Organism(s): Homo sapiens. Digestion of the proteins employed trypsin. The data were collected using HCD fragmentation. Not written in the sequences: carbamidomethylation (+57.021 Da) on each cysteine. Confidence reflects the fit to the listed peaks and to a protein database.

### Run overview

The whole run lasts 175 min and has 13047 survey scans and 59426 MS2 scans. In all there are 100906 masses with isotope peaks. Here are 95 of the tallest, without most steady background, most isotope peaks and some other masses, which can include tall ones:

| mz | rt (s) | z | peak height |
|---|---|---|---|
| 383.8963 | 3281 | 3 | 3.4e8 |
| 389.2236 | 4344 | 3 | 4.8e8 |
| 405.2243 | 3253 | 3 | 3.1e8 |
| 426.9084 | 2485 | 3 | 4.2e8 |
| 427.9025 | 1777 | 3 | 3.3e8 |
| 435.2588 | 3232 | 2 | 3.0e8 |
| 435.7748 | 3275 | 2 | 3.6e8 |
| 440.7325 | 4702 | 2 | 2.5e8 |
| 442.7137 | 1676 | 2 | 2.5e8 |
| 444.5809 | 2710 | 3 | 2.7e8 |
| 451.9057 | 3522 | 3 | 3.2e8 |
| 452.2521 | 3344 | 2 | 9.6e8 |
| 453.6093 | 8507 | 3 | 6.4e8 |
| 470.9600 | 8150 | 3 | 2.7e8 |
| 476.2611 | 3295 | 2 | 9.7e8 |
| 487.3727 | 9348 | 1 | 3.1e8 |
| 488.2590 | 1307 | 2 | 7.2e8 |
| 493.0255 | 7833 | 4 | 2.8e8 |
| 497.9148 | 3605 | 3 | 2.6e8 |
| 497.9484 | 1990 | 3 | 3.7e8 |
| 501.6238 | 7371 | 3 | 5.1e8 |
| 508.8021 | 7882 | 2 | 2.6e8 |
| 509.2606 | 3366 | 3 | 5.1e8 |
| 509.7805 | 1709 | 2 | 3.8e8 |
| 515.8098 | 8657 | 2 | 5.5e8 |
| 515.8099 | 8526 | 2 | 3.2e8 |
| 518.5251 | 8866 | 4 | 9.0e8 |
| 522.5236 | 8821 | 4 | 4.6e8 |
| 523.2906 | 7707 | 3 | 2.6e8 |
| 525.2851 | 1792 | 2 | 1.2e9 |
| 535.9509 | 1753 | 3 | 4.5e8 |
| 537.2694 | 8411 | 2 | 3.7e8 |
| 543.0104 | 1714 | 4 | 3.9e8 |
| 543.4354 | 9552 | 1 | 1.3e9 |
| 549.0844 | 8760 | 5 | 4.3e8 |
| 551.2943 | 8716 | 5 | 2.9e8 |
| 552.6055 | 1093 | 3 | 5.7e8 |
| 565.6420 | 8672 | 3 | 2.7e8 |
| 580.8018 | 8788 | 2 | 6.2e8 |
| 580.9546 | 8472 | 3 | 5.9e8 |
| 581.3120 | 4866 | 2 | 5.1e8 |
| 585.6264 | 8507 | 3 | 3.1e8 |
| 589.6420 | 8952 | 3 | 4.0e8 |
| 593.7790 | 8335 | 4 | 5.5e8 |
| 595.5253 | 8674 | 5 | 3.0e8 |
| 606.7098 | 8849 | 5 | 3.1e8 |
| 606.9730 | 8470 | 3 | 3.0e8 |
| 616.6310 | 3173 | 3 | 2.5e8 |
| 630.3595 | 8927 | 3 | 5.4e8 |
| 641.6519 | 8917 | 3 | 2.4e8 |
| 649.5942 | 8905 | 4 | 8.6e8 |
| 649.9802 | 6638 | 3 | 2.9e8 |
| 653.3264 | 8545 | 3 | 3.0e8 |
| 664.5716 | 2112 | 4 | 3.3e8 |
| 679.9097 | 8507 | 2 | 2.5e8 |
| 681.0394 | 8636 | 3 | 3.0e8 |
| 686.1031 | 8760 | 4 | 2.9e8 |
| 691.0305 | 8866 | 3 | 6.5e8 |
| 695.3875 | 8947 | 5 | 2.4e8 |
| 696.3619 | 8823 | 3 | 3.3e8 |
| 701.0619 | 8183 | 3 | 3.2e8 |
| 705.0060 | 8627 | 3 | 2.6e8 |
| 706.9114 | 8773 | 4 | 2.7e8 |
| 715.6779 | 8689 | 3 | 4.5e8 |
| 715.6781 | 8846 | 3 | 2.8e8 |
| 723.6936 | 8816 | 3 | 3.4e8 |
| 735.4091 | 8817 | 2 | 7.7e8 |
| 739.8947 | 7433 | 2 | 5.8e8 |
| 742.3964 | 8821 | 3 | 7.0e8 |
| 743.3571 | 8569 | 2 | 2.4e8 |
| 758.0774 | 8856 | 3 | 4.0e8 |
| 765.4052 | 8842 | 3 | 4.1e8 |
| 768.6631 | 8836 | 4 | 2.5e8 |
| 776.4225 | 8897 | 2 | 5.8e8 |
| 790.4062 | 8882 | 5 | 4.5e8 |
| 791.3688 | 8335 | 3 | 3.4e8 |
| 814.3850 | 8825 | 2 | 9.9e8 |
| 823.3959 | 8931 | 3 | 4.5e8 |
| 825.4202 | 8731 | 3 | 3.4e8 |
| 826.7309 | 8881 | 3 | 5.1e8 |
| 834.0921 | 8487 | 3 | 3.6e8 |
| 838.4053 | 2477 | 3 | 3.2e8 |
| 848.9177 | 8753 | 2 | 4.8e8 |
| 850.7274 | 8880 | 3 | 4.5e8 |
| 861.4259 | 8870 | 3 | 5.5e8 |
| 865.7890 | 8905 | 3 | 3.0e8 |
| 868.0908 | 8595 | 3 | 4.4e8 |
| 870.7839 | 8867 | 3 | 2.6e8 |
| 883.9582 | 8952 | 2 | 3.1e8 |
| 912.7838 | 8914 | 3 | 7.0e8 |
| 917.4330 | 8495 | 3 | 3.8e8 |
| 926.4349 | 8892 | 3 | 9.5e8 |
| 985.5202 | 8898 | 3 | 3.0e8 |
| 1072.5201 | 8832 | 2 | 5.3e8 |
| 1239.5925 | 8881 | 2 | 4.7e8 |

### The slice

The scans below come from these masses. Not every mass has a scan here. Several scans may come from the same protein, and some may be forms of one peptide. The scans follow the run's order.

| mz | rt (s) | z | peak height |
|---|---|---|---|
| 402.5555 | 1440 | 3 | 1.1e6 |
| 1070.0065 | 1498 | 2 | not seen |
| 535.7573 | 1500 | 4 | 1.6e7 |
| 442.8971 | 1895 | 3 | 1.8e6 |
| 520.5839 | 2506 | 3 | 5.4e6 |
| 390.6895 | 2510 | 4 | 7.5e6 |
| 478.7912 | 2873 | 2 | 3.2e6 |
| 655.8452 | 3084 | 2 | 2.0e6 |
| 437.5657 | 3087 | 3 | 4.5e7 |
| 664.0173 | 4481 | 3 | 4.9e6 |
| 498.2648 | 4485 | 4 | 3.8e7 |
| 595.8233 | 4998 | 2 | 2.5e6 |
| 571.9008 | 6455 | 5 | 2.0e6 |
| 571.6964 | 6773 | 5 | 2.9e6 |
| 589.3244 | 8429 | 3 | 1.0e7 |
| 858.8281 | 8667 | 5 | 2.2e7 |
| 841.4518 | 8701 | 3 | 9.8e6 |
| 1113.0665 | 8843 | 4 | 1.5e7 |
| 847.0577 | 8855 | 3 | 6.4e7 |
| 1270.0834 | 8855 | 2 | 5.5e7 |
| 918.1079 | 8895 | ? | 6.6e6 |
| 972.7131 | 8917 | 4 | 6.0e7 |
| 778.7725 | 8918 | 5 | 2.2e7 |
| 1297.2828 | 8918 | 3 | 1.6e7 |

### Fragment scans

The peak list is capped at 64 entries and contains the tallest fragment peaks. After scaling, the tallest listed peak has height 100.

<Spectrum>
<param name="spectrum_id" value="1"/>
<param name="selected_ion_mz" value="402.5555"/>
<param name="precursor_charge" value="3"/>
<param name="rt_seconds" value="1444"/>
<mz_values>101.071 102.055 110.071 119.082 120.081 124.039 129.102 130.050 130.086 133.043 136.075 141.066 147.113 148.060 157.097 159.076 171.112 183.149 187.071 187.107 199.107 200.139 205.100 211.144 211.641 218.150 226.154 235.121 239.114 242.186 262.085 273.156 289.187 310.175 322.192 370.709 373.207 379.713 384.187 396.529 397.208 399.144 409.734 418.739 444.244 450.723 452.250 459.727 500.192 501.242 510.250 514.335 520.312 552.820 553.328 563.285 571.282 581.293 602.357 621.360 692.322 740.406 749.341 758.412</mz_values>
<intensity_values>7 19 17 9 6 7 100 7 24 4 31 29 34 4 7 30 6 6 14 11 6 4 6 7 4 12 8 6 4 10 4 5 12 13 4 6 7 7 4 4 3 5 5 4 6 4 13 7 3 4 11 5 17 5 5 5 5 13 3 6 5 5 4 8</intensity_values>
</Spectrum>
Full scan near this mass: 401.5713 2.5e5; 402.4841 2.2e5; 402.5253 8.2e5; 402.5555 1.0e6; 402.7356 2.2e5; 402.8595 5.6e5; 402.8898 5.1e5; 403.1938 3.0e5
Potential peptides: {"KIPTGQEYAAK": "very strong"}
From: Calcium/calmodulin-dependent protein kinase type II subunit delta (CAMK2D, Q13557)
Annotation: [(147.113, "y1"), (218.150, "y2"), (289.187, "y3"), (452.250, "y4"), (581.293, "y5"), (242.186, "b2"), (129.102, "y1-H2O"), (130.086, "y1-NH3"), (200.139, "y2-H2O"), (563.285, "y5-H2O"), (692.322, "y6-NH3"), (749.341, "y7-NH3"), (211.641, "b4-H2O²⁺"), (450.723, "b8-NH3²⁺"), (384.187, "internal PTGQ"), (101.071, "immonium Q"), (102.055, "immonium E"), (136.075, "immonium Y")]

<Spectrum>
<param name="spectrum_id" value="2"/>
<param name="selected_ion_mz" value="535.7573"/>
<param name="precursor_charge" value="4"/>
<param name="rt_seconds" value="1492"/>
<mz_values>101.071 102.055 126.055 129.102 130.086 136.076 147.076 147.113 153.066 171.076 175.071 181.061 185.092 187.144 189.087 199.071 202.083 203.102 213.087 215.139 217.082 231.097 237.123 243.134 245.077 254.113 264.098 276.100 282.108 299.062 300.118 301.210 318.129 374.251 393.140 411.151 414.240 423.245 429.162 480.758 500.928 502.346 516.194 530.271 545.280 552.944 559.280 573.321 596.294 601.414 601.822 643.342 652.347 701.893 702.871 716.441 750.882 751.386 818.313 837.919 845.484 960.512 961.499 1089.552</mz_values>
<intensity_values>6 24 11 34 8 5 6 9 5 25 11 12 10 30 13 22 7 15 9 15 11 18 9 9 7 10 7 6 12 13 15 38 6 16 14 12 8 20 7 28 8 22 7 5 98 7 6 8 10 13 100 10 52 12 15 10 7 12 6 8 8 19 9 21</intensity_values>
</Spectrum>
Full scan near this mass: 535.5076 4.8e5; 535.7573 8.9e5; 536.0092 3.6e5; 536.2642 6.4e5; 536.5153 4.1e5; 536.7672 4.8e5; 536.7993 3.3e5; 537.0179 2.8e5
Potential peptides: {"ESTESSNTTIEDEDVKARK at M+1": "very strong"}
From: Calcium/calmodulin-dependent protein kinase type II subunit delta (CAMK2D, Q13557)
Annotation: [(147.113, "y1"), (374.251, "y3"), (502.346, "y4"), (601.414, "y5"), (301.210, "y5²⁺"), (716.441, "y6"), (845.484, "y7"), (423.245, "y7²⁺"), (960.512, "y8"), (480.758, "y8²⁺"), (1089.552, "y9"), (545.280, "y9²⁺"), (601.822, "y10²⁺"), (652.347, "y11²⁺"), (702.871, "y12²⁺"), (217.082, "b2"), (318.129, "b3"), (129.102, "y1-H2O"), (130.086, "y1-NH3"), (414.240, "y7-H2O²⁺"), (643.342, "y11-H2O²⁺"), (750.882, "y13-H2O²⁺"), (837.919, "y15-H2O²⁺"), (199.071, "b2-H2O"), (300.118, "b3-H2O"), (429.162, "b4-H2O"), (516.194, "b5-H2O"), (818.313, "b8-H2O"), (102.055, "a1"), (189.087, "a2"), (147.076, "internal SS-CO"), (175.071, "internal SS"), (185.092, "internal TT-H2O"), (187.144, "internal TI-CO"), (202.083, "internal SN"), (203.102, "internal TT"), (213.087, "internal TE-H2O"), (215.139, "internal TI"), (231.097, "internal TE"), (243.134, "internal IE"), (245.077, "internal ED"), (751.386, "y13-H2O²⁺+i")]

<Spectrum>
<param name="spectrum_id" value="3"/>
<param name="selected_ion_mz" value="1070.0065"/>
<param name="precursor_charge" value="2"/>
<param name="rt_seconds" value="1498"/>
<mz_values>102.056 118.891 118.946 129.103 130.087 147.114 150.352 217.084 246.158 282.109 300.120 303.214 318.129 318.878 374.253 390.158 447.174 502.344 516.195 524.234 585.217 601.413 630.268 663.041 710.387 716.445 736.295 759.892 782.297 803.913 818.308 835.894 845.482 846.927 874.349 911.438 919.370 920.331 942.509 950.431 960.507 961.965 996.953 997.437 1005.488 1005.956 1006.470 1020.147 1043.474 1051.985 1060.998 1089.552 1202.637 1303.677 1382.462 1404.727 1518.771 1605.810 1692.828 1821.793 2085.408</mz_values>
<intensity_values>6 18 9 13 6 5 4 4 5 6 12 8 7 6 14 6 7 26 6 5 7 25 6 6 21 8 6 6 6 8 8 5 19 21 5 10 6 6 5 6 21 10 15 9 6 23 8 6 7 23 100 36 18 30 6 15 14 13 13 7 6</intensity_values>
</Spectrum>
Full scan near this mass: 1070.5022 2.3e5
Potential peptides: {"ESTESSNTTIEDEDVKARK": "very strong"}
From: Calcium/calmodulin-dependent protein kinase type II subunit delta (CAMK2D, Q13557)
Annotation: [(147.114, "y1"), (303.214, "y2"), (374.253, "y3"), (502.344, "y4"), (601.413, "y5"), (716.445, "y6"), (845.482, "y7"), (960.507, "y8"), (1089.552, "y9"), (1202.637, "y10"), (1303.677, "y11"), (1404.727, "y12"), (1518.771, "y13"), (759.892, "y13²⁺"), (1605.810, "y14"), (1692.828, "y15"), (846.927, "y15²⁺"), (911.438, "y16²⁺"), (961.965, "y17²⁺"), (1005.488, "y18²⁺"), (217.084, "b2"), (318.129, "b3"), (447.174, "b4"), (996.953, "b18²⁺"), (129.103, "y1-H2O"), (130.087, "y1-NH3"), (942.509, "y8-H2O"), (300.120, "b3-H2O"), (516.195, "b5-H2O"), (818.308, "b8-H2O"), (919.370, "b9-H2O"), (920.331, "b9-NH3"), (102.056, "a1"), (1060.998, "precursor-H2O²⁺"), (390.158, "internal SSNT")]

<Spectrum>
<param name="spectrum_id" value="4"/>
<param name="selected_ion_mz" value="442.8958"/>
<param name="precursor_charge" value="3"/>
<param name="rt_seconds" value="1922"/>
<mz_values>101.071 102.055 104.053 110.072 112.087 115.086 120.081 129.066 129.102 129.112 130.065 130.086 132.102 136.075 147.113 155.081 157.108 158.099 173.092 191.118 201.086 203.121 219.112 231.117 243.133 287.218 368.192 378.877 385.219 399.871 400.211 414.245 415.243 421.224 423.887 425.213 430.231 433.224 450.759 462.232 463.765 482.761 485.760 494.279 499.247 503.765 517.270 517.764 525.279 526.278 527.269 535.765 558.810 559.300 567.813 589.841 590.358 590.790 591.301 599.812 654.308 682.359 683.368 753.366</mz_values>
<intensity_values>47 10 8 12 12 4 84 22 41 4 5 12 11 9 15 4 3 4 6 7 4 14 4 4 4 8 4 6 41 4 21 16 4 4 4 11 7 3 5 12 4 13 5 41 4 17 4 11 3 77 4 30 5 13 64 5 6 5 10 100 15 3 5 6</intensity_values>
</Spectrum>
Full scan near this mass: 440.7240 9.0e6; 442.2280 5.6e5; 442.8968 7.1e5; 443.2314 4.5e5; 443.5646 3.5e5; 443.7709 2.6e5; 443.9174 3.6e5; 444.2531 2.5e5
Potential peptides: {"GAFSVVRRCM[Oxidation]K": "very strong"}
From: Calcium/calmodulin-dependent protein kinase type II subunit delta (CAMK2D, Q13557)
Annotation: [(147.113, "y1"), (433.224, "y6²⁺"), (482.761, "y7²⁺"), (526.278, "y8²⁺"), (599.812, "y9²⁺"), (400.211, "y9³⁺"), (423.887, "y10³⁺"), (129.066, "b2"), (462.232, "b5"), (517.270, "b9²⁺"), (590.790, "b10²⁺"), (129.102, "y1-H2O"), (130.086, "y1-NH3"), (494.279, "y8-CH4SO²⁺"), (517.764, "y8-NH3²⁺"), (567.813, "y9-CH4SO²⁺"), (591.301, "y9-NH3²⁺"), (101.071, "a2"), (191.118, "internal AF-CO"), (219.112, "internal AF"), (104.053, "immonium M"), (112.087, "immonium R-NH3"), (120.081, "immonium F"), (129.112, "immonium R")]

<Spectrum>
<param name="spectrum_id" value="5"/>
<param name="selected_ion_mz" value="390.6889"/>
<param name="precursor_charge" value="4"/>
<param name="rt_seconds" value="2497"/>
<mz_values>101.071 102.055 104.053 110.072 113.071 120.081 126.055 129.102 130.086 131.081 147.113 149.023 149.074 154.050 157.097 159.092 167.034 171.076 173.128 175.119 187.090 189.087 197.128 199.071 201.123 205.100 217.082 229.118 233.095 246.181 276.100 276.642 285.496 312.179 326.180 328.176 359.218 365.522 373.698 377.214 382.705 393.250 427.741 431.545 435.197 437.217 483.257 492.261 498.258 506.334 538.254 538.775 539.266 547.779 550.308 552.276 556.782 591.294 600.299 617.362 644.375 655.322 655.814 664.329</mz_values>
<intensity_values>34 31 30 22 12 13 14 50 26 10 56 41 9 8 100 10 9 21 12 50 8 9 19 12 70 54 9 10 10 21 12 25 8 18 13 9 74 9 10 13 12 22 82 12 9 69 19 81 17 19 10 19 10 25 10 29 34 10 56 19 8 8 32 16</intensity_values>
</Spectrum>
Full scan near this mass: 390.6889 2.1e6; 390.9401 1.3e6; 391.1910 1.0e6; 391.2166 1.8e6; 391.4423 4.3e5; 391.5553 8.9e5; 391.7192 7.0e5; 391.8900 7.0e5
Potential peptides: {"TMQSEETRVWHR": "very strong"}
From: Calcium/calmodulin-dependent protein kinase type II subunit delta (CAMK2D, Q13557)
Annotation: [(175.119, "y1"), (312.179, "y2"), (498.258, "y3"), (377.214, "y5²⁺"), (427.741, "y6²⁺"), (285.496, "y6³⁺"), (492.261, "y7²⁺"), (556.782, "y8²⁺"), (600.299, "y9²⁺"), (664.329, "y10²⁺"), (233.095, "b2"), (483.257, "y7-H2O²⁺"), (547.779, "y8-H2O²⁺"), (591.294, "y9-H2O²⁺"), (655.322, "y10-H2O²⁺"), (655.814, "y10-NH3²⁺"), (205.100, "a2"), (101.071, "immonium Q"), (102.055, "immonium E"), (104.053, "immonium M"), (110.072, "immonium H"), (159.092, "immonium W")]

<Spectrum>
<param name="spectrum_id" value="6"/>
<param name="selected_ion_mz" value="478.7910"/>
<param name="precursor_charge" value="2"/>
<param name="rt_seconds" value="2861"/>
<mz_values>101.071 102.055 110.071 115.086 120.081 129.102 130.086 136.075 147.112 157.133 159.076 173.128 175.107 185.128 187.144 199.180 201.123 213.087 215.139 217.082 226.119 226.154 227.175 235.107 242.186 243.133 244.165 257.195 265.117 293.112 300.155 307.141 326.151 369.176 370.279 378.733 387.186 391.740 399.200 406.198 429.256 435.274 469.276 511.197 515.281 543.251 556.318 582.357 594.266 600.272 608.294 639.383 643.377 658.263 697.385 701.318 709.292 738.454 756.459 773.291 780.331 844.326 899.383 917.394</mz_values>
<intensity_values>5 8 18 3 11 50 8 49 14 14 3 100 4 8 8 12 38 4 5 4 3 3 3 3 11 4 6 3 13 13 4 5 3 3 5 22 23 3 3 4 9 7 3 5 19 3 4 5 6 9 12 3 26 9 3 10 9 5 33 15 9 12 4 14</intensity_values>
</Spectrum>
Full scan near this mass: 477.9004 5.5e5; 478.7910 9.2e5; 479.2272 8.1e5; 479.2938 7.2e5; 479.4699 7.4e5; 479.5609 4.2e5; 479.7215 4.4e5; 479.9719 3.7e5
Potential peptides: {"SLLKKPDGV": "very strong"}
From: Calcium/calmodulin-dependent protein kinase type II subunit delta (CAMK2D, Q13557)
Annotation: [(175.107, "y2"), (387.186, "y4"), (515.281, "y5"), (643.377, "y6"), (756.459, "y7"), (378.733, "y7²⁺"), (435.274, "y8²⁺"), (201.123, "b2"), (391.740, "b7²⁺"), (369.176, "y4-H2O"), (738.454, "y7-H2O"), (173.128, "a2"), (370.279, "internal LKK"), (469.276, "internal KKPD")]

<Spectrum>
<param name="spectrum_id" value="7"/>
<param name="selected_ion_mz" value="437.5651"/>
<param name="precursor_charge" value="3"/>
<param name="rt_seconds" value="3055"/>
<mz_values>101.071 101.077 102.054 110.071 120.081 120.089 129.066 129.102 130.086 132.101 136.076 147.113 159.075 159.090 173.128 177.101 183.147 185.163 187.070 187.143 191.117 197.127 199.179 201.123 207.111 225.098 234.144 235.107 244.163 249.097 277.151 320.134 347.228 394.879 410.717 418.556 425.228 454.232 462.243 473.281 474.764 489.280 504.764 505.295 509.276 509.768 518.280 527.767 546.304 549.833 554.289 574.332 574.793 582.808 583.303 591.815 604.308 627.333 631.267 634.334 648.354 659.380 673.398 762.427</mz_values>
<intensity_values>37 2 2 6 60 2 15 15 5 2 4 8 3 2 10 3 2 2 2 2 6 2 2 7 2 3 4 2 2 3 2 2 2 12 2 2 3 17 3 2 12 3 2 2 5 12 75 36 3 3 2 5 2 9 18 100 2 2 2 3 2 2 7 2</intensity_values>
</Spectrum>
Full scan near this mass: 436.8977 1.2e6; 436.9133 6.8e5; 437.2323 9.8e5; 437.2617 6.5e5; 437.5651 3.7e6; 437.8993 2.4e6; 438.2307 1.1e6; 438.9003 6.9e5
Compared with scan 4, this peptide measures about 15.99 Da lighter. The peaks in common include that scan's b2 and y1. Moved by the same mass, divided by the ion's charge: scan 4's y6²⁺ to 425.228, y7²⁺ to 474.764, y8²⁺ to 518.280, y9²⁺ to 591.815, y9³⁺ to 394.879.
Potential peptides: {"GAFSVVRRCMK": "very strong"}
From: Calcium/calmodulin-dependent protein kinase type II subunit delta (CAMK2D, Q13557)
Annotation: [(147.113, "y1"), (425.228, "y6²⁺"), (474.764, "y7²⁺"), (518.280, "y8²⁺"), (591.815, "y9²⁺"), (394.879, "y9³⁺"), (627.333, "y10²⁺"), (418.556, "y10³⁺"), (129.066, "b2"), (129.102, "y1-H2O"), (130.086, "y1-NH3"), (509.276, "y8-H2O²⁺"), (509.768, "y8-NH3²⁺"), (582.808, "y9-H2O²⁺"), (583.303, "y9-NH3²⁺"), (101.071, "a2"), (207.111, "internal FS-CO"), (235.107, "internal FS"), (120.081, "immonium F")]

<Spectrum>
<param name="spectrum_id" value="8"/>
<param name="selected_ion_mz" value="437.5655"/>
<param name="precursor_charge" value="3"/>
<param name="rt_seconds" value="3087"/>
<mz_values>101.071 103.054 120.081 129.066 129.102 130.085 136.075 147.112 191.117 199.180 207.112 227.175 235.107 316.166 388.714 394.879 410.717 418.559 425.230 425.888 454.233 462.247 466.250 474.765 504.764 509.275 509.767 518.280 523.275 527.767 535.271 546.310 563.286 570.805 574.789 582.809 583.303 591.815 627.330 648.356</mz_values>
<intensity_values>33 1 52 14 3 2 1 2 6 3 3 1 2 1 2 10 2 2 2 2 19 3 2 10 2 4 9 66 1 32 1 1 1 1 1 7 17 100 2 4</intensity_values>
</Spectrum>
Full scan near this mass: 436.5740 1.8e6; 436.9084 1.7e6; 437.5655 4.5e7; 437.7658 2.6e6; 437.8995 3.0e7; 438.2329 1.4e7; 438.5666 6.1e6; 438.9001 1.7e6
The same precursor as scan 7. Recurring here: scan 7's y1, y6²⁺, y7²⁺, y8²⁺, y9²⁺, y9³⁺, y10²⁺ and y10³⁺.
Potential peptides: {"GAFSVVRRCMK": "very strong"}
From: Calcium/calmodulin-dependent protein kinase type II subunit delta (CAMK2D, Q13557)
Annotation: [(147.112, "y1"), (425.230, "y6²⁺"), (474.765, "y7²⁺"), (518.280, "y8²⁺"), (591.815, "y9²⁺"), (394.879, "y9³⁺"), (627.330, "y10²⁺"), (418.559, "y10³⁺"), (129.066, "b2"), (129.102, "y1-H2O"), (130.085, "y1-NH3"), (466.250, "y7-NH3²⁺"), (509.275, "y8-H2O²⁺"), (509.767, "y8-NH3²⁺"), (582.809, "y9-H2O²⁺"), (583.303, "y9-NH3²⁺"), (101.071, "a2"), (207.112, "internal FS-CO"), (235.107, "internal FS"), (120.081, "immonium F")]

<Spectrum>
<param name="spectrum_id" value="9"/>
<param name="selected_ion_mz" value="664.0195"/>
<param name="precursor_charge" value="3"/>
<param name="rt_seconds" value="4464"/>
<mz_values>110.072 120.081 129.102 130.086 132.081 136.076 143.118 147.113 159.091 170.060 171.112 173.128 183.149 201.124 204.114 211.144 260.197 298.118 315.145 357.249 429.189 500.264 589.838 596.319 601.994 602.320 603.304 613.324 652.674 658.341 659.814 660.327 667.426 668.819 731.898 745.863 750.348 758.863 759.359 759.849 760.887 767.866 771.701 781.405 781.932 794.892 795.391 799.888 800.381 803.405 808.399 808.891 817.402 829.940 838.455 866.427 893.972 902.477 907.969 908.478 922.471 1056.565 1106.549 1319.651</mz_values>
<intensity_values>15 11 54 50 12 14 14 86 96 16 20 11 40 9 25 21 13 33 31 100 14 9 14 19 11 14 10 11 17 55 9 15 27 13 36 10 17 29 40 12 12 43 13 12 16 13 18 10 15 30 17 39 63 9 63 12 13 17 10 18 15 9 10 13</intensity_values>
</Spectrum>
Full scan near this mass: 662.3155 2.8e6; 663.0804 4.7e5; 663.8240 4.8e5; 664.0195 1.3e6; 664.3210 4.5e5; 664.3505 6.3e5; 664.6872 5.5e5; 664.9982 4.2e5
Potential peptides: {"WQNVHFHRSGSPTVPIK": "very strong"}
From: Calcium/calmodulin-dependent protein kinase type II subunit delta (CAMK2D, Q13557)
Annotation: [(147.113, "y1"), (260.197, "y2"), (357.249, "y3"), (589.838, "y11²⁺"), (731.898, "y13²⁺"), (838.455, "y15²⁺"), (902.477, "y16²⁺"), (601.994, "y16³⁺"), (315.145, "b2"), (429.189, "b3"), (668.819, "b11²⁺"), (767.866, "b13²⁺"), (817.402, "b14²⁺"), (922.471, "b16²⁺"), (129.102, "y1-H2O"), (130.086, "y1-NH3"), (829.940, "y15-NH3²⁺"), (893.972, "y16-NH3²⁺"), (298.118, "b2-NH3"), (659.814, "b11-H2O²⁺"), (758.863, "b13-H2O²⁺"), (759.359, "b13-NH3²⁺"), (808.399, "b14-H2O²⁺"), (808.891, "b14-NH3²⁺"), (658.341, "precursor-NH3³⁺"), (173.128, "internal TV-CO"), (183.149, "internal PI-CO"), (201.124, "internal TV"), (211.144, "internal PI"), (110.072, "immonium H"), (120.081, "immonium F"), (159.091, "immonium W")]

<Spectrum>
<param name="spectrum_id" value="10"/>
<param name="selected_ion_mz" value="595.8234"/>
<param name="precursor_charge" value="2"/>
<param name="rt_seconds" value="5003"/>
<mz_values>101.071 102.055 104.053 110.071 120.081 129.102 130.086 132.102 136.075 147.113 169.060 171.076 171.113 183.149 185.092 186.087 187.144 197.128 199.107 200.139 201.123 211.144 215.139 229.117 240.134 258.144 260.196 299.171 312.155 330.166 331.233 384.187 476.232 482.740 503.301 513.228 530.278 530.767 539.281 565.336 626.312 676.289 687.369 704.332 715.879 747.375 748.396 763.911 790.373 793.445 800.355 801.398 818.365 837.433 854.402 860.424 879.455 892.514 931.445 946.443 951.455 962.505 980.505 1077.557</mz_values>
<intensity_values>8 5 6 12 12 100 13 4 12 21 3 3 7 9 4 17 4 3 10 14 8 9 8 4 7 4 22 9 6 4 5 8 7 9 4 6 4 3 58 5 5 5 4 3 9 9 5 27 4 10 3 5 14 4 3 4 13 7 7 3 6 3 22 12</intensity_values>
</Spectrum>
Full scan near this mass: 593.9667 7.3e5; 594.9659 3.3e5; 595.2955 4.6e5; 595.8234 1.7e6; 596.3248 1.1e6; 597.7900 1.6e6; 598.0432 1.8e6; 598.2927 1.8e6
Potential peptides: {"IPTGQEYAAKI": "very strong"}
From: Calcium/calmodulin-dependent protein kinase type II subunit delta (CAMK2D, Q13557)
Annotation: [(132.102, "y1"), (260.196, "y2"), (331.233, "y3"), (565.336, "y5"), (879.455, "y8"), (980.505, "y9"), (1077.557, "y10"), (539.281, "y10²⁺"), (211.144, "b2"), (626.312, "b6"), (931.445, "b9"), (530.278, "b10²⁺"), (530.767, "y10-NH3²⁺"), (183.149, "a2"), (384.187, "internal PTGQ"), (513.228, "internal PTGQE"), (676.289, "internal PTGQEY"), (101.071, "immonium Q"), (102.055, "immonium E"), (136.075, "immonium Y")]

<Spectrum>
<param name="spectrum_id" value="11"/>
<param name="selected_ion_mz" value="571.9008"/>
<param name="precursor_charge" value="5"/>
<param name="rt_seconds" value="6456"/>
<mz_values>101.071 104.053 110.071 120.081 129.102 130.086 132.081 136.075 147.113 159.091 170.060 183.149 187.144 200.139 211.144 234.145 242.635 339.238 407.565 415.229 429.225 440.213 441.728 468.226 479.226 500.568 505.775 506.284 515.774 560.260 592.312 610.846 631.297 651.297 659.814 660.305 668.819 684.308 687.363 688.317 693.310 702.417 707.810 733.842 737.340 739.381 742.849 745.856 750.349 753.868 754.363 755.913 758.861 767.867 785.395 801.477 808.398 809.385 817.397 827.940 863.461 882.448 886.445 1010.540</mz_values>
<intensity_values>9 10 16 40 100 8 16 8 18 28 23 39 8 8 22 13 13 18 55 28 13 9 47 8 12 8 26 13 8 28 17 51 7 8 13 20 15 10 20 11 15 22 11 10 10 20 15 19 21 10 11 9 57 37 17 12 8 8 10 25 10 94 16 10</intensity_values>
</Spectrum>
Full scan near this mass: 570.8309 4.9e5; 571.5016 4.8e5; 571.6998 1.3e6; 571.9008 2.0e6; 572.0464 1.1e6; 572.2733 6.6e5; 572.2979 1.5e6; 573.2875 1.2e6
Potential peptides: {"WQNVHFHRSGSPTVPIKPPCIPNGK at M+2": "strong"}
From: Calcium/calmodulin-dependent protein kinase type II subunit delta (CAMK2D, Q13557)
Annotation: [(147.113, "y1"), (415.229, "y4"), (785.395, "y7"), (882.448, "y8"), (441.728, "y8²⁺"), (1010.540, "y9"), (505.775, "y9²⁺"), (610.846, "y11²⁺"), (407.565, "y11³⁺"), (668.819, "b11²⁺"), (767.867, "b13²⁺"), (817.397, "b14²⁺"), (129.102, "y1-H2O"), (130.086, "y1-NH3"), (659.814, "b11-H2O²⁺"), (660.305, "b11-NH3²⁺"), (758.861, "b13-H2O²⁺"), (808.398, "b14-H2O²⁺"), (183.149, "internal PI-CO"), (211.144, "internal PI"), (339.238, "internal PIK"), (468.226, "internal PPCI"), (101.071, "immonium Q"), (110.071, "immonium H"), (120.081, "immonium F"), (159.091, "immonium W")]

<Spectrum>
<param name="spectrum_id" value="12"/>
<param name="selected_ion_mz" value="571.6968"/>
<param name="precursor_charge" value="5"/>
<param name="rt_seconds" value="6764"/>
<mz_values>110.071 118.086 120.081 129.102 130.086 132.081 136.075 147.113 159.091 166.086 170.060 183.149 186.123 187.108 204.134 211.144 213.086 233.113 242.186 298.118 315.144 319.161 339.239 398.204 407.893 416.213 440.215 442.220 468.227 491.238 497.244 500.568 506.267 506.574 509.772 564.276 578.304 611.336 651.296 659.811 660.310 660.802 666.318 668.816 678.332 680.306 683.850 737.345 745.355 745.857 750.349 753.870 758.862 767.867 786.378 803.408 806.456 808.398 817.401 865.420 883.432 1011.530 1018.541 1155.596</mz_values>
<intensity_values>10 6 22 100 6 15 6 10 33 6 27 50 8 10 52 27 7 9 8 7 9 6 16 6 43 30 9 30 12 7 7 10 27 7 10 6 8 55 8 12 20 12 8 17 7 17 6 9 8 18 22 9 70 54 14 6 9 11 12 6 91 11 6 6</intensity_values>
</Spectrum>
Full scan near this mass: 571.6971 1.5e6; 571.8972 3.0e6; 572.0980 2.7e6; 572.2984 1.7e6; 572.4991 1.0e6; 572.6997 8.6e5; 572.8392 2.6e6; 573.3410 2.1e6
Compared with scan 9, this peptide measures about 864.41 Da heavier. The peaks in common include scan 9's b2, b11²⁺, b13²⁺, b14²⁺ and y1.
Potential peptides: {"WQNVHFHRSGSPTVPIKPPCIPN[Deamidated]GK": "very strong"}
From: Calcium/calmodulin-dependent protein kinase type II subunit delta (CAMK2D, Q13557)
Annotation: [(147.113, "y1"), (204.134, "y2"), (319.161, "y3"), (416.213, "y4"), (786.378, "y7"), (883.432, "y8"), (442.220, "y8²⁺"), (1011.530, "y9"), (506.267, "y9²⁺"), (611.336, "y11²⁺"), (407.893, "y11³⁺"), (315.144, "b2"), (668.816, "b11²⁺"), (767.867, "b13²⁺"), (817.401, "b14²⁺"), (129.102, "y1-H2O"), (130.086, "y1-NH3"), (186.123, "y2-H2O"), (187.108, "y2-NH3"), (398.204, "y4-H2O"), (1155.596, "y21-NH3²⁺"), (298.118, "b2-NH3"), (659.811, "b11-H2O²⁺"), (660.310, "b11-NH3²⁺"), (758.862, "b13-H2O²⁺"), (808.398, "b14-H2O²⁺"), (183.149, "internal PI-CO"), (211.144, "internal PI"), (213.086, "internal PN[Deamidated]"), (242.186, "internal IK"), (339.239, "internal PIK"), (468.227, "internal PPCI"), (680.306, "internal PPCIPN[Deamidated]"), (110.071, "immonium H"), (120.081, "immonium F"), (159.091, "immonium W")]

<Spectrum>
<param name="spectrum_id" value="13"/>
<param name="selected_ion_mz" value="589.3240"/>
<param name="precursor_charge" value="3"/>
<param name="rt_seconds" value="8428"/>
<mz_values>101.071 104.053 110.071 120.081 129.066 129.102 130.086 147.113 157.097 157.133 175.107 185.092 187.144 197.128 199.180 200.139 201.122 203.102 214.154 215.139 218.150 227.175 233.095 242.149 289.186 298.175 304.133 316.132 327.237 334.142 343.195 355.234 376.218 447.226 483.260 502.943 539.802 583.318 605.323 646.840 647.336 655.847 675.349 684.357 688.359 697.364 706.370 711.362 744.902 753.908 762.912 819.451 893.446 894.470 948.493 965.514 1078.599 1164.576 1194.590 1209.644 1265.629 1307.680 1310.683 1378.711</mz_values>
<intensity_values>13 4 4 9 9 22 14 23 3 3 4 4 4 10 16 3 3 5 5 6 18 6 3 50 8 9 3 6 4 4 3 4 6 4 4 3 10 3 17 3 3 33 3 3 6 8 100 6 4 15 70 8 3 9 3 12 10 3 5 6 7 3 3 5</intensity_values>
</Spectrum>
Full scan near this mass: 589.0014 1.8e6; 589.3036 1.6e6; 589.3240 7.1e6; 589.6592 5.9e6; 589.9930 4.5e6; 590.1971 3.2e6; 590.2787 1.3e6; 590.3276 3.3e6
Potential peptides: {"GAILTTMLATRNFSAAK": "very strong"}
From: Calcium/calmodulin-dependent protein kinase type II subunit delta (CAMK2D, Q13557) (or a close relative)
Annotation: [(147.113, "y1"), (218.150, "y2"), (289.186, "y3"), (376.218, "y4"), (894.470, "y8"), (965.514, "y9"), (483.260, "y9²⁺"), (1078.599, "y10"), (539.802, "y10²⁺"), (1209.644, "y11"), (605.323, "y11²⁺"), (1310.683, "y12"), (655.847, "y12²⁺"), (706.370, "y13²⁺"), (762.912, "y14²⁺"), (819.451, "y15²⁺"), (129.066, "b2"), (242.149, "b3"), (355.234, "b4"), (129.102, "y1-H2O"), (130.086, "y1-NH3"), (200.139, "y2-H2O"), (201.122, "y2-NH3"), (948.493, "y9-NH3"), (646.840, "y12-H2O²⁺"), (647.336, "y12-NH3²⁺"), (697.364, "y13-H2O²⁺"), (753.908, "y14-H2O²⁺"), (101.071, "a2"), (214.154, "a3"), (327.237, "a4"), (583.318, "precursor-H2O³⁺"), (175.107, "internal TT-CO"), (185.092, "internal TT-H2O"), (187.144, "internal LT-CO"), (197.128, "internal LT-H2O"), (199.180, "internal IL-CO"), (203.102, "internal TT"), (215.139, "internal LT"), (227.175, "internal IL"), (233.095, "internal TM"), (316.132, "internal TTM-H2O"), (334.142, "internal TTM"), (447.226, "internal LTTM"), (104.053, "immonium M"), (120.081, "immonium F")]

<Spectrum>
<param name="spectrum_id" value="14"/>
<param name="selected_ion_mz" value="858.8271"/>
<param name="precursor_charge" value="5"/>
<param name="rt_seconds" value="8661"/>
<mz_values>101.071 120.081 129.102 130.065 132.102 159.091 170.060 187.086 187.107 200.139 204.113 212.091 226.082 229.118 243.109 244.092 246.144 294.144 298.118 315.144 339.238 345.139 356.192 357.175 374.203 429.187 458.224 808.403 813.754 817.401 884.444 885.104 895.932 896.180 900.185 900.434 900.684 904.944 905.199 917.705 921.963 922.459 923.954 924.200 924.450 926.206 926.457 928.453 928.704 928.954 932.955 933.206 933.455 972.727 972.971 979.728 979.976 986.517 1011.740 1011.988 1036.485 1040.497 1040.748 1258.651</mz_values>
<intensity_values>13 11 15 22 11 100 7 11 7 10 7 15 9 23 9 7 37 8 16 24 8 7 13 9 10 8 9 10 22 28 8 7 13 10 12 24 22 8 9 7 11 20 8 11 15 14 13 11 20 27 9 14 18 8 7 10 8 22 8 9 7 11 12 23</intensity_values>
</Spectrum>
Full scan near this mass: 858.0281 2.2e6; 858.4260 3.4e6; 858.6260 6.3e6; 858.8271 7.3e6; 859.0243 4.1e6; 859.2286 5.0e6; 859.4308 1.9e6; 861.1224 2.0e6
Potential peptides: {"WQNVHFHRSGSPTVPIKPPCIPN[Deamidated]GKENFSGGTSLWQNI at M+2": "moderate", "WQNVHFHRSGSPTVPIKPPCIPNGKEN[Deamidated]FSGGTSLWQNI at M+2": "very weak"}
From: Calcium/calmodulin-dependent protein kinase type II subunit delta (CAMK2D, Q13557)
Annotation (best match): [(132.102, "y1"), (246.144, "y2"), (374.203, "y3"), (315.144, "b2"), (429.187, "b3"), (817.401, "b14²⁺"), (986.517, "b17²⁺"), (813.754, "b21³⁺"), (884.444, "b23³⁺"), (229.118, "y2-NH3"), (356.192, "y3-H2O"), (357.175, "y3-NH3"), (972.971, "y18-H2O²⁺"), (298.118, "b2-NH3"), (808.403, "b14-H2O²⁺"), (339.238, "internal PIK"), (101.071, "immonium Q"), (120.081, "immonium F"), (159.091, "immonium W")]

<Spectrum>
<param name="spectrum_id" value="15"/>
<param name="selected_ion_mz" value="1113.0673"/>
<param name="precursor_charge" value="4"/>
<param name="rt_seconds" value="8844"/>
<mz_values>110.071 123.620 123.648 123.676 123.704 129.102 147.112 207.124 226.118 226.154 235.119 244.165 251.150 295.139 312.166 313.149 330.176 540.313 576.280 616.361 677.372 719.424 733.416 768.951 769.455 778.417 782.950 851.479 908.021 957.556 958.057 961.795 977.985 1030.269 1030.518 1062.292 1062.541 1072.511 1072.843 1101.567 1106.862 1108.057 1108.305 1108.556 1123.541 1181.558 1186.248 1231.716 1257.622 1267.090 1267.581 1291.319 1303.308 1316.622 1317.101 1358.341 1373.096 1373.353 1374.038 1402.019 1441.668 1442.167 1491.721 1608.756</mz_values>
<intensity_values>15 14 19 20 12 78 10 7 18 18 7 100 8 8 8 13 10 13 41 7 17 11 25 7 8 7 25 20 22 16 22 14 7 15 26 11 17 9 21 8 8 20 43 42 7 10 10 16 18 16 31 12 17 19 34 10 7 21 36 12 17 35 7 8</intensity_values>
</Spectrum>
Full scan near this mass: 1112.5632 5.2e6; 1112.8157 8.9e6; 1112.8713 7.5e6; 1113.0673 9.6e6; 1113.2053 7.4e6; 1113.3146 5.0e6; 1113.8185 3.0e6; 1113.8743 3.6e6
Potential peptides: {"SNKPIHTIILNPHVHLVGDDAACIAYIRLTQYMDGSGMPK at M+3": "moderate", "SNKPIHTIILNPHVHLVGDDAACIAYIRLTQ[Deamidated]YMDGSGMPK at M+2": "very weak"}
The 1 Da shift has two readings: isotope or deamidation.
From: Calcium/calmodulin-dependent protein kinase type II subunit delta (CAMK2D, Q13557)
Annotation (best match): [(147.112, "y1"), (244.165, "y2"), (576.280, "y6"), (1123.541, "y20²⁺"), (1316.622, "y24²⁺"), (1072.511, "y29³⁺"), (330.176, "b3"), (540.313, "b5"), (677.372, "b6"), (778.417, "b7"), (1231.716, "b11"), (616.361, "b11²⁺"), (733.416, "b13²⁺"), (782.950, "b14²⁺"), (851.479, "b15²⁺"), (908.021, "b16²⁺"), (957.556, "b17²⁺"), (129.102, "y1-H2O"), (226.154, "y2-H2O"), (312.166, "b3-H2O"), (313.149, "b3-NH3"), (1108.057, "precursor-NH3⁴⁺"), (110.071, "immonium H"), (958.057, "b17²⁺+i"), (1072.843, "y29³⁺+i"), (1108.305, "precursor-NH3⁴⁺+i"), (1108.556, "precursor-NH3⁴⁺+2i")]

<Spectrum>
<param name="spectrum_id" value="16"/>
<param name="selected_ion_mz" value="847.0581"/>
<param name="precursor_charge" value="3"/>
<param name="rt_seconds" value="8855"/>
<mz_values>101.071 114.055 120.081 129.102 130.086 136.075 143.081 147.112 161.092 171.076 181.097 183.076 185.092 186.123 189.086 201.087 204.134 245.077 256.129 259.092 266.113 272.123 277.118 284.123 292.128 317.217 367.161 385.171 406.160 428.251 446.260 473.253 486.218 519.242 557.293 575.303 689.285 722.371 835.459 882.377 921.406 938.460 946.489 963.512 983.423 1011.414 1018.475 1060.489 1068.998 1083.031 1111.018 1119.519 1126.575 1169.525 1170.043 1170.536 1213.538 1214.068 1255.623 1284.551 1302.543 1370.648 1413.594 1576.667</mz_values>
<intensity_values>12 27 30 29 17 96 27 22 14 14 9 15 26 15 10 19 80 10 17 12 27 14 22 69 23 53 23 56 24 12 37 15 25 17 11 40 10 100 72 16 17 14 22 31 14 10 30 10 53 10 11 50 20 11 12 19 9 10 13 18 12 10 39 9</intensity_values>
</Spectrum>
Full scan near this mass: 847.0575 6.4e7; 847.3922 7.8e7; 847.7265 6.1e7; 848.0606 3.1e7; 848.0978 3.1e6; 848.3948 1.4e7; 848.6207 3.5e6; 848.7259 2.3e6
Potential peptides: {"[Acetyl]-ASTTTCTRFTDEYQLFEELGK": "very strong"}
From: Calcium/calmodulin-dependent protein kinase type II subunit delta (CAMK2D, Q13557)
Annotation: [(147.112, "y1"), (204.134, "y2"), (317.217, "y3"), (446.260, "y4"), (575.303, "y5"), (722.371, "y6"), (835.459, "y7"), (963.512, "y8"), (1126.575, "y9"), (1255.623, "y10"), (1370.648, "y11"), (938.460, "y15²⁺"), (1018.475, "y16²⁺"), (1068.998, "y17²⁺"), (1119.519, "y18²⁺"), (1170.043, "y19²⁺"), (114.055, "b1"), (201.087, "b2"), (921.406, "b8"), (1169.525, "b10"), (1284.551, "b11"), (1413.594, "b12"), (1576.667, "b13"), (129.102, "y1-H2O"), (130.086, "y1-NH3"), (186.123, "y2-H2O"), (428.251, "y4-H2O"), (557.293, "y5-H2O"), (946.489, "y8-NH3"), (473.253, "y8-H2O²⁺"), (1060.489, "y17-NH3²⁺"), (1111.018, "y18-NH3²⁺"), (183.076, "b2-H2O"), (284.123, "b3-H2O"), (385.171, "b4-H2O"), (486.218, "b5-H2O"), (161.092, "internal ST-CO"), (171.076, "internal ST-H2O"), (189.086, "internal ST"), (245.077, "internal DE"), (259.092, "internal EE"), (277.118, "internal FE"), (292.128, "internal YQ"), (406.160, "internal FEE"), (519.242, "internal LFEE"), (101.071, "immonium Q"), (120.081, "immonium F"), (136.075, "immonium Y"), (1170.536, "y19²⁺+i")]

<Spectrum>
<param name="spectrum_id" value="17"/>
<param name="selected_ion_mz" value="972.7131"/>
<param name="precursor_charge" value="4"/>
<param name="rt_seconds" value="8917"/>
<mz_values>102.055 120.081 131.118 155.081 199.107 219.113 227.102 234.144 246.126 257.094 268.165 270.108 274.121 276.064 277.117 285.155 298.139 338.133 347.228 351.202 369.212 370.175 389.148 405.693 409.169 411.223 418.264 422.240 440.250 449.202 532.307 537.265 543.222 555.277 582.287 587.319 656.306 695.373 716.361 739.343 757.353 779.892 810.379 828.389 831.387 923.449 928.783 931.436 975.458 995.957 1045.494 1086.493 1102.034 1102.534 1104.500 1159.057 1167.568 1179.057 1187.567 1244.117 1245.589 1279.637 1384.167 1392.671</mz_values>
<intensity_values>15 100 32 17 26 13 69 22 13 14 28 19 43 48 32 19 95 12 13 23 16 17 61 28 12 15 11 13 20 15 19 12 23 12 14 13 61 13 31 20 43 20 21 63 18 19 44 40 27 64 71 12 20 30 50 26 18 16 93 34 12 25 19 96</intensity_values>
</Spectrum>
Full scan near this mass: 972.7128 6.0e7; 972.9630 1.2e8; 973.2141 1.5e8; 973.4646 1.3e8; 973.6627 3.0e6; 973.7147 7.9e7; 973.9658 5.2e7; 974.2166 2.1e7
Potential peptides: {"ICDPGLTAFEPEALGNLVEGMDFHRFYFENALSK": "very strong"}
From: Calcium/calmodulin-dependent protein kinase type II subunit delta (CAMK2D, Q13557)
Annotation: [(234.144, "y2"), (347.228, "y3"), (418.264, "y4"), (532.307, "y5"), (779.892, "y12²⁺"), (931.436, "y15²⁺"), (995.957, "y16²⁺"), (1045.494, "y17²⁺"), (1102.034, "y18²⁺"), (1159.057, "y19²⁺"), (1187.567, "y20²⁺"), (1244.117, "y21²⁺"), (1392.671, "y24²⁺"), (928.783, "y24³⁺"), (274.121, "b2"), (389.148, "b3"), (543.222, "b5"), (656.306, "b6"), (757.353, "b7"), (828.389, "b8"), (975.458, "b9"), (1104.500, "b10"), (1179.057, "y20-NH3²⁺"), (1384.167, "y24-NH3²⁺"), (739.343, "b7-H2O"), (810.379, "b8-H2O"), (1086.493, "b10-H2O"), (246.126, "a2"), (155.081, "internal PG"), (199.107, "internal EP-CO"), (219.113, "internal AF"), (227.102, "internal EP"), (268.165, "internal PGL"), (270.108, "internal DPG"), (276.064, "internal CD"), (277.117, "internal FE"), (285.155, "internal LGN"), (298.139, "internal PEA"), (369.212, "internal PGLT"), (411.223, "internal PEAL"), (440.250, "internal PGLTA"), (449.202, "internal TAFE"), (582.287, "internal PEALGN"), (587.319, "internal PGLTAF"), (102.055, "immonium E"), (120.081, "immonium F"), (1102.534, "y18²⁺+i")]

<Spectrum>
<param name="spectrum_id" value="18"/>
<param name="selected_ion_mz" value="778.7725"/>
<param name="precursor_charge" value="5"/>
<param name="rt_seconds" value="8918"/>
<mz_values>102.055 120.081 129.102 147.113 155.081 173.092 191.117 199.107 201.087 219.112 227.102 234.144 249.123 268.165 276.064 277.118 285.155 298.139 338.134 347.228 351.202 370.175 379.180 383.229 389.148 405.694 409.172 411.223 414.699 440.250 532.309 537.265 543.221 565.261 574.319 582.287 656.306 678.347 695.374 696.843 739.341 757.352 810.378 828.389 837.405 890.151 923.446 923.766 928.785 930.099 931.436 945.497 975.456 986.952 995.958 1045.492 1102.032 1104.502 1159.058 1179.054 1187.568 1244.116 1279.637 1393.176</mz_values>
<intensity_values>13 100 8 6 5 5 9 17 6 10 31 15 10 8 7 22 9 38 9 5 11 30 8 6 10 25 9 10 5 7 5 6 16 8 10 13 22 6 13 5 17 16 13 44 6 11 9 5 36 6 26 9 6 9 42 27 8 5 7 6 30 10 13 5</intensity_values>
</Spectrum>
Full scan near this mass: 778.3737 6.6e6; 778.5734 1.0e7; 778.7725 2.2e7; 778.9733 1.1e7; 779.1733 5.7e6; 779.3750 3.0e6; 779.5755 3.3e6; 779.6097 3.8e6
Potential peptides: {"ICDPGLTAFEPEALGNLVEGMDFHRFYFENALSK at M+2": "very strong"}
From: Calcium/calmodulin-dependent protein kinase type II subunit delta (CAMK2D, Q13557)
Annotation: [(147.113, "y1"), (234.144, "y2"), (347.228, "y3"), (532.309, "y5"), (837.405, "y13²⁺"), (931.436, "y15²⁺"), (995.958, "y16²⁺"), (1045.492, "y17²⁺"), (1102.032, "y18²⁺"), (1159.058, "y19²⁺"), (1187.568, "y20²⁺"), (1244.116, "y21²⁺"), (1279.637, "y22²⁺"), (928.785, "y24³⁺"), (389.148, "b3"), (543.221, "b5"), (656.306, "b6"), (757.352, "b7"), (828.389, "b8"), (975.456, "b9"), (1104.502, "b10"), (129.102, "y1-H2O"), (986.952, "y16-H2O²⁺"), (1179.054, "y20-NH3²⁺"), (739.341, "b7-H2O"), (810.378, "b8-H2O"), (155.081, "internal PG"), (173.092, "internal TA"), (191.117, "internal AF-CO"), (199.107, "internal EP-CO"), (201.087, "internal EA"), (219.112, "internal AF"), (227.102, "internal EP"), (249.123, "internal FE-CO"), (268.165, "internal PGL"), (276.064, "internal CD"), (277.118, "internal FE"), (285.155, "internal LGN"), (298.139, "internal PEA"), (411.223, "internal PEAL"), (440.250, "internal PGLTA"), (582.287, "internal PEALGN"), (102.055, "immonium E"), (120.081, "immonium F")]

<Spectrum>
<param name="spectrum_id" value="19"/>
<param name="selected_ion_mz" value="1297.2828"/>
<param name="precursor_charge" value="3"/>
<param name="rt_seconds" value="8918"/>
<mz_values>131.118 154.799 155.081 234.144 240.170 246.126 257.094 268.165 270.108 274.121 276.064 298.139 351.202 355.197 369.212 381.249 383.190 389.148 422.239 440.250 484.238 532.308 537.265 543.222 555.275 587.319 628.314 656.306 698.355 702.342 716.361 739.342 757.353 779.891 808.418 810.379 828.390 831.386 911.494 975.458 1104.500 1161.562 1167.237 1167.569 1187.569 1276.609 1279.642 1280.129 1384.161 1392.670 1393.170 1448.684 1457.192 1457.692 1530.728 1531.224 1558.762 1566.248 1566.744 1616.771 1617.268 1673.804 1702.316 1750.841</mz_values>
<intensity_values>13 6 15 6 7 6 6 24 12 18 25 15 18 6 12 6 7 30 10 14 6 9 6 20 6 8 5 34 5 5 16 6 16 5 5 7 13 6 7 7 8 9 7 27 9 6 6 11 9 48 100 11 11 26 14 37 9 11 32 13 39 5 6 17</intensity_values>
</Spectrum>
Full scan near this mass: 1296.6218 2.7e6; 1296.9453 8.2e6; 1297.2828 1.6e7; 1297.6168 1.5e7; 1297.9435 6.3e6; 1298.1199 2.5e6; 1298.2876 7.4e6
Potential peptides: {"ICDPGLTAFEPEALGNLVEGMDFHRFYFENALSK at M+2": "weak", "ICDPGLTAFEPEALGN[Deamidated]LVEGMDFHRFYFENALSK at M+1": "very weak"}
The 1 Da shift has two readings: isotope or deamidation.
From: Calcium/calmodulin-dependent protein kinase type II subunit delta (CAMK2D, Q13557)
Annotation (best match): [(234.144, "y2"), (532.308, "y5"), (808.418, "y7"), (1558.762, "y12"), (779.891, "y12²⁺"), (1673.804, "y13"), (1187.569, "y20²⁺"), (1392.670, "y24²⁺"), (1457.192, "y25²⁺"), (1530.728, "y26²⁺"), (1566.248, "y27²⁺"), (1616.771, "y28²⁺"), (1167.237, "y31³⁺"), (274.121, "b2"), (389.148, "b3"), (543.222, "b5"), (656.306, "b6"), (757.353, "b7"), (828.390, "b8"), (975.458, "b9"), (1104.500, "b10"), (1384.161, "y24-NH3²⁺"), (1448.684, "y25-NH3²⁺"), (739.342, "b7-H2O"), (810.379, "b8-H2O"), (246.126, "a2"), (628.314, "a6"), (268.165, "internal PGL"), (270.108, "internal DPG"), (298.139, "internal PEA"), (369.212, "internal PGLT"), (383.190, "internal DPGL"), (440.250, "internal PGLTA"), (587.319, "internal PGLTAF"), (1167.569, "y31³⁺+i"), (1393.170, "y24²⁺+i"), (1457.692, "y25²⁺+i"), (1531.224, "y26²⁺+i"), (1566.744, "y27²⁺+i"), (1617.268, "y28²⁺+i")]

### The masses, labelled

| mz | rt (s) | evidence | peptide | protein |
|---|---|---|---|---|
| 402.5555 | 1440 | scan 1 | KIPTGQEYAAK | CAMK2D |
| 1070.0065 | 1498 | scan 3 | ESTESSNTTIEDEDVKARK | CAMK2D |
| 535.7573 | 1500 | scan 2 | ESTESSNTTIEDEDVKARK at M+1 | CAMK2D |
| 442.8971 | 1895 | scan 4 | GAFSVVRRCM[Oxidation]K | CAMK2D |
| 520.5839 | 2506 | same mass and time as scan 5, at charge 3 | TMQSEETRVWHR | CAMK2D |
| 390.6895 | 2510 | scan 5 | TMQSEETRVWHR | CAMK2D |
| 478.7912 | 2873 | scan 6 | SLLKKPDGV | CAMK2D |
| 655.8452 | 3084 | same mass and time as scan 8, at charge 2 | GAFSVVRRCMK | CAMK2D |
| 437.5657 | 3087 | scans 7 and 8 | GAFSVVRRCMK | CAMK2D |
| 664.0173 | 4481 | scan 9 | WQNVHFHRSGSPTVPIK | CAMK2D |
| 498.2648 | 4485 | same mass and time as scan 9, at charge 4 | WQNVHFHRSGSPTVPIK | CAMK2D |
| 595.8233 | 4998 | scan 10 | IPTGQEYAAKI | CAMK2D |
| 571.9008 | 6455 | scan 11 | WQNVHFHRSGSPTVPIKPPCIPNGK at M+2 | CAMK2D |
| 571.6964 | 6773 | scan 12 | WQNVHFHRSGSPTVPIKPPCIPN[Deamidated]GK | CAMK2D |
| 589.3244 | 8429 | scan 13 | GAILTTMLATRNFSAAK | CAMK2D (or a close relative) |
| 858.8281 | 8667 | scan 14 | WQNVHFHRSGSPTVPIKPPCIPN[Deamidated]GKENFSGGTSLWQNI at M+2 (uncertain) | CAMK2D |
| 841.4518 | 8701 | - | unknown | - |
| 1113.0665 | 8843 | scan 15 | SNKPIHTIILNPHVHLVGDDAACIAYIRLTQYMDGSGMPK at M+3 (uncertain) | CAMK2D |
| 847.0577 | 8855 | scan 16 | [Acetyl]-ASTTTCTRFTDEYQLFEELGK | CAMK2D |
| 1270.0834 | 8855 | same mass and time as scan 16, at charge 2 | [Acetyl]-ASTTTCTRFTDEYQLFEELGK | CAMK2D |
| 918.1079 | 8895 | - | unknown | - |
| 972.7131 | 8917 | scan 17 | ICDPGLTAFEPEALGNLVEGMDFHRFYFENALSK | CAMK2D |
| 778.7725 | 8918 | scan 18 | ICDPGLTAFEPEALGNLVEGMDFHRFYFENALSK at M+2 | CAMK2D |
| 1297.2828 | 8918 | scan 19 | ICDPGLTAFEPEALGNLVEGMDFHRFYFENALSK at M+2 (uncertain) | CAMK2D |

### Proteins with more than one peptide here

- Scans 1, 2, 3, 4, 5, 6, 7, 8, 9, 10, 11, 12, 13, 14, 15, 16, 17, 18 and 19: 13 peptides of Calcium/calmodulin-dependent protein kinase type II subunit delta (CAMK2D, Q13557). These scans cover residues 2-44, 302-327, 329-347, 372-457 and 462-499 of its 499 residues. 1 of the peptides could also come from a close relative.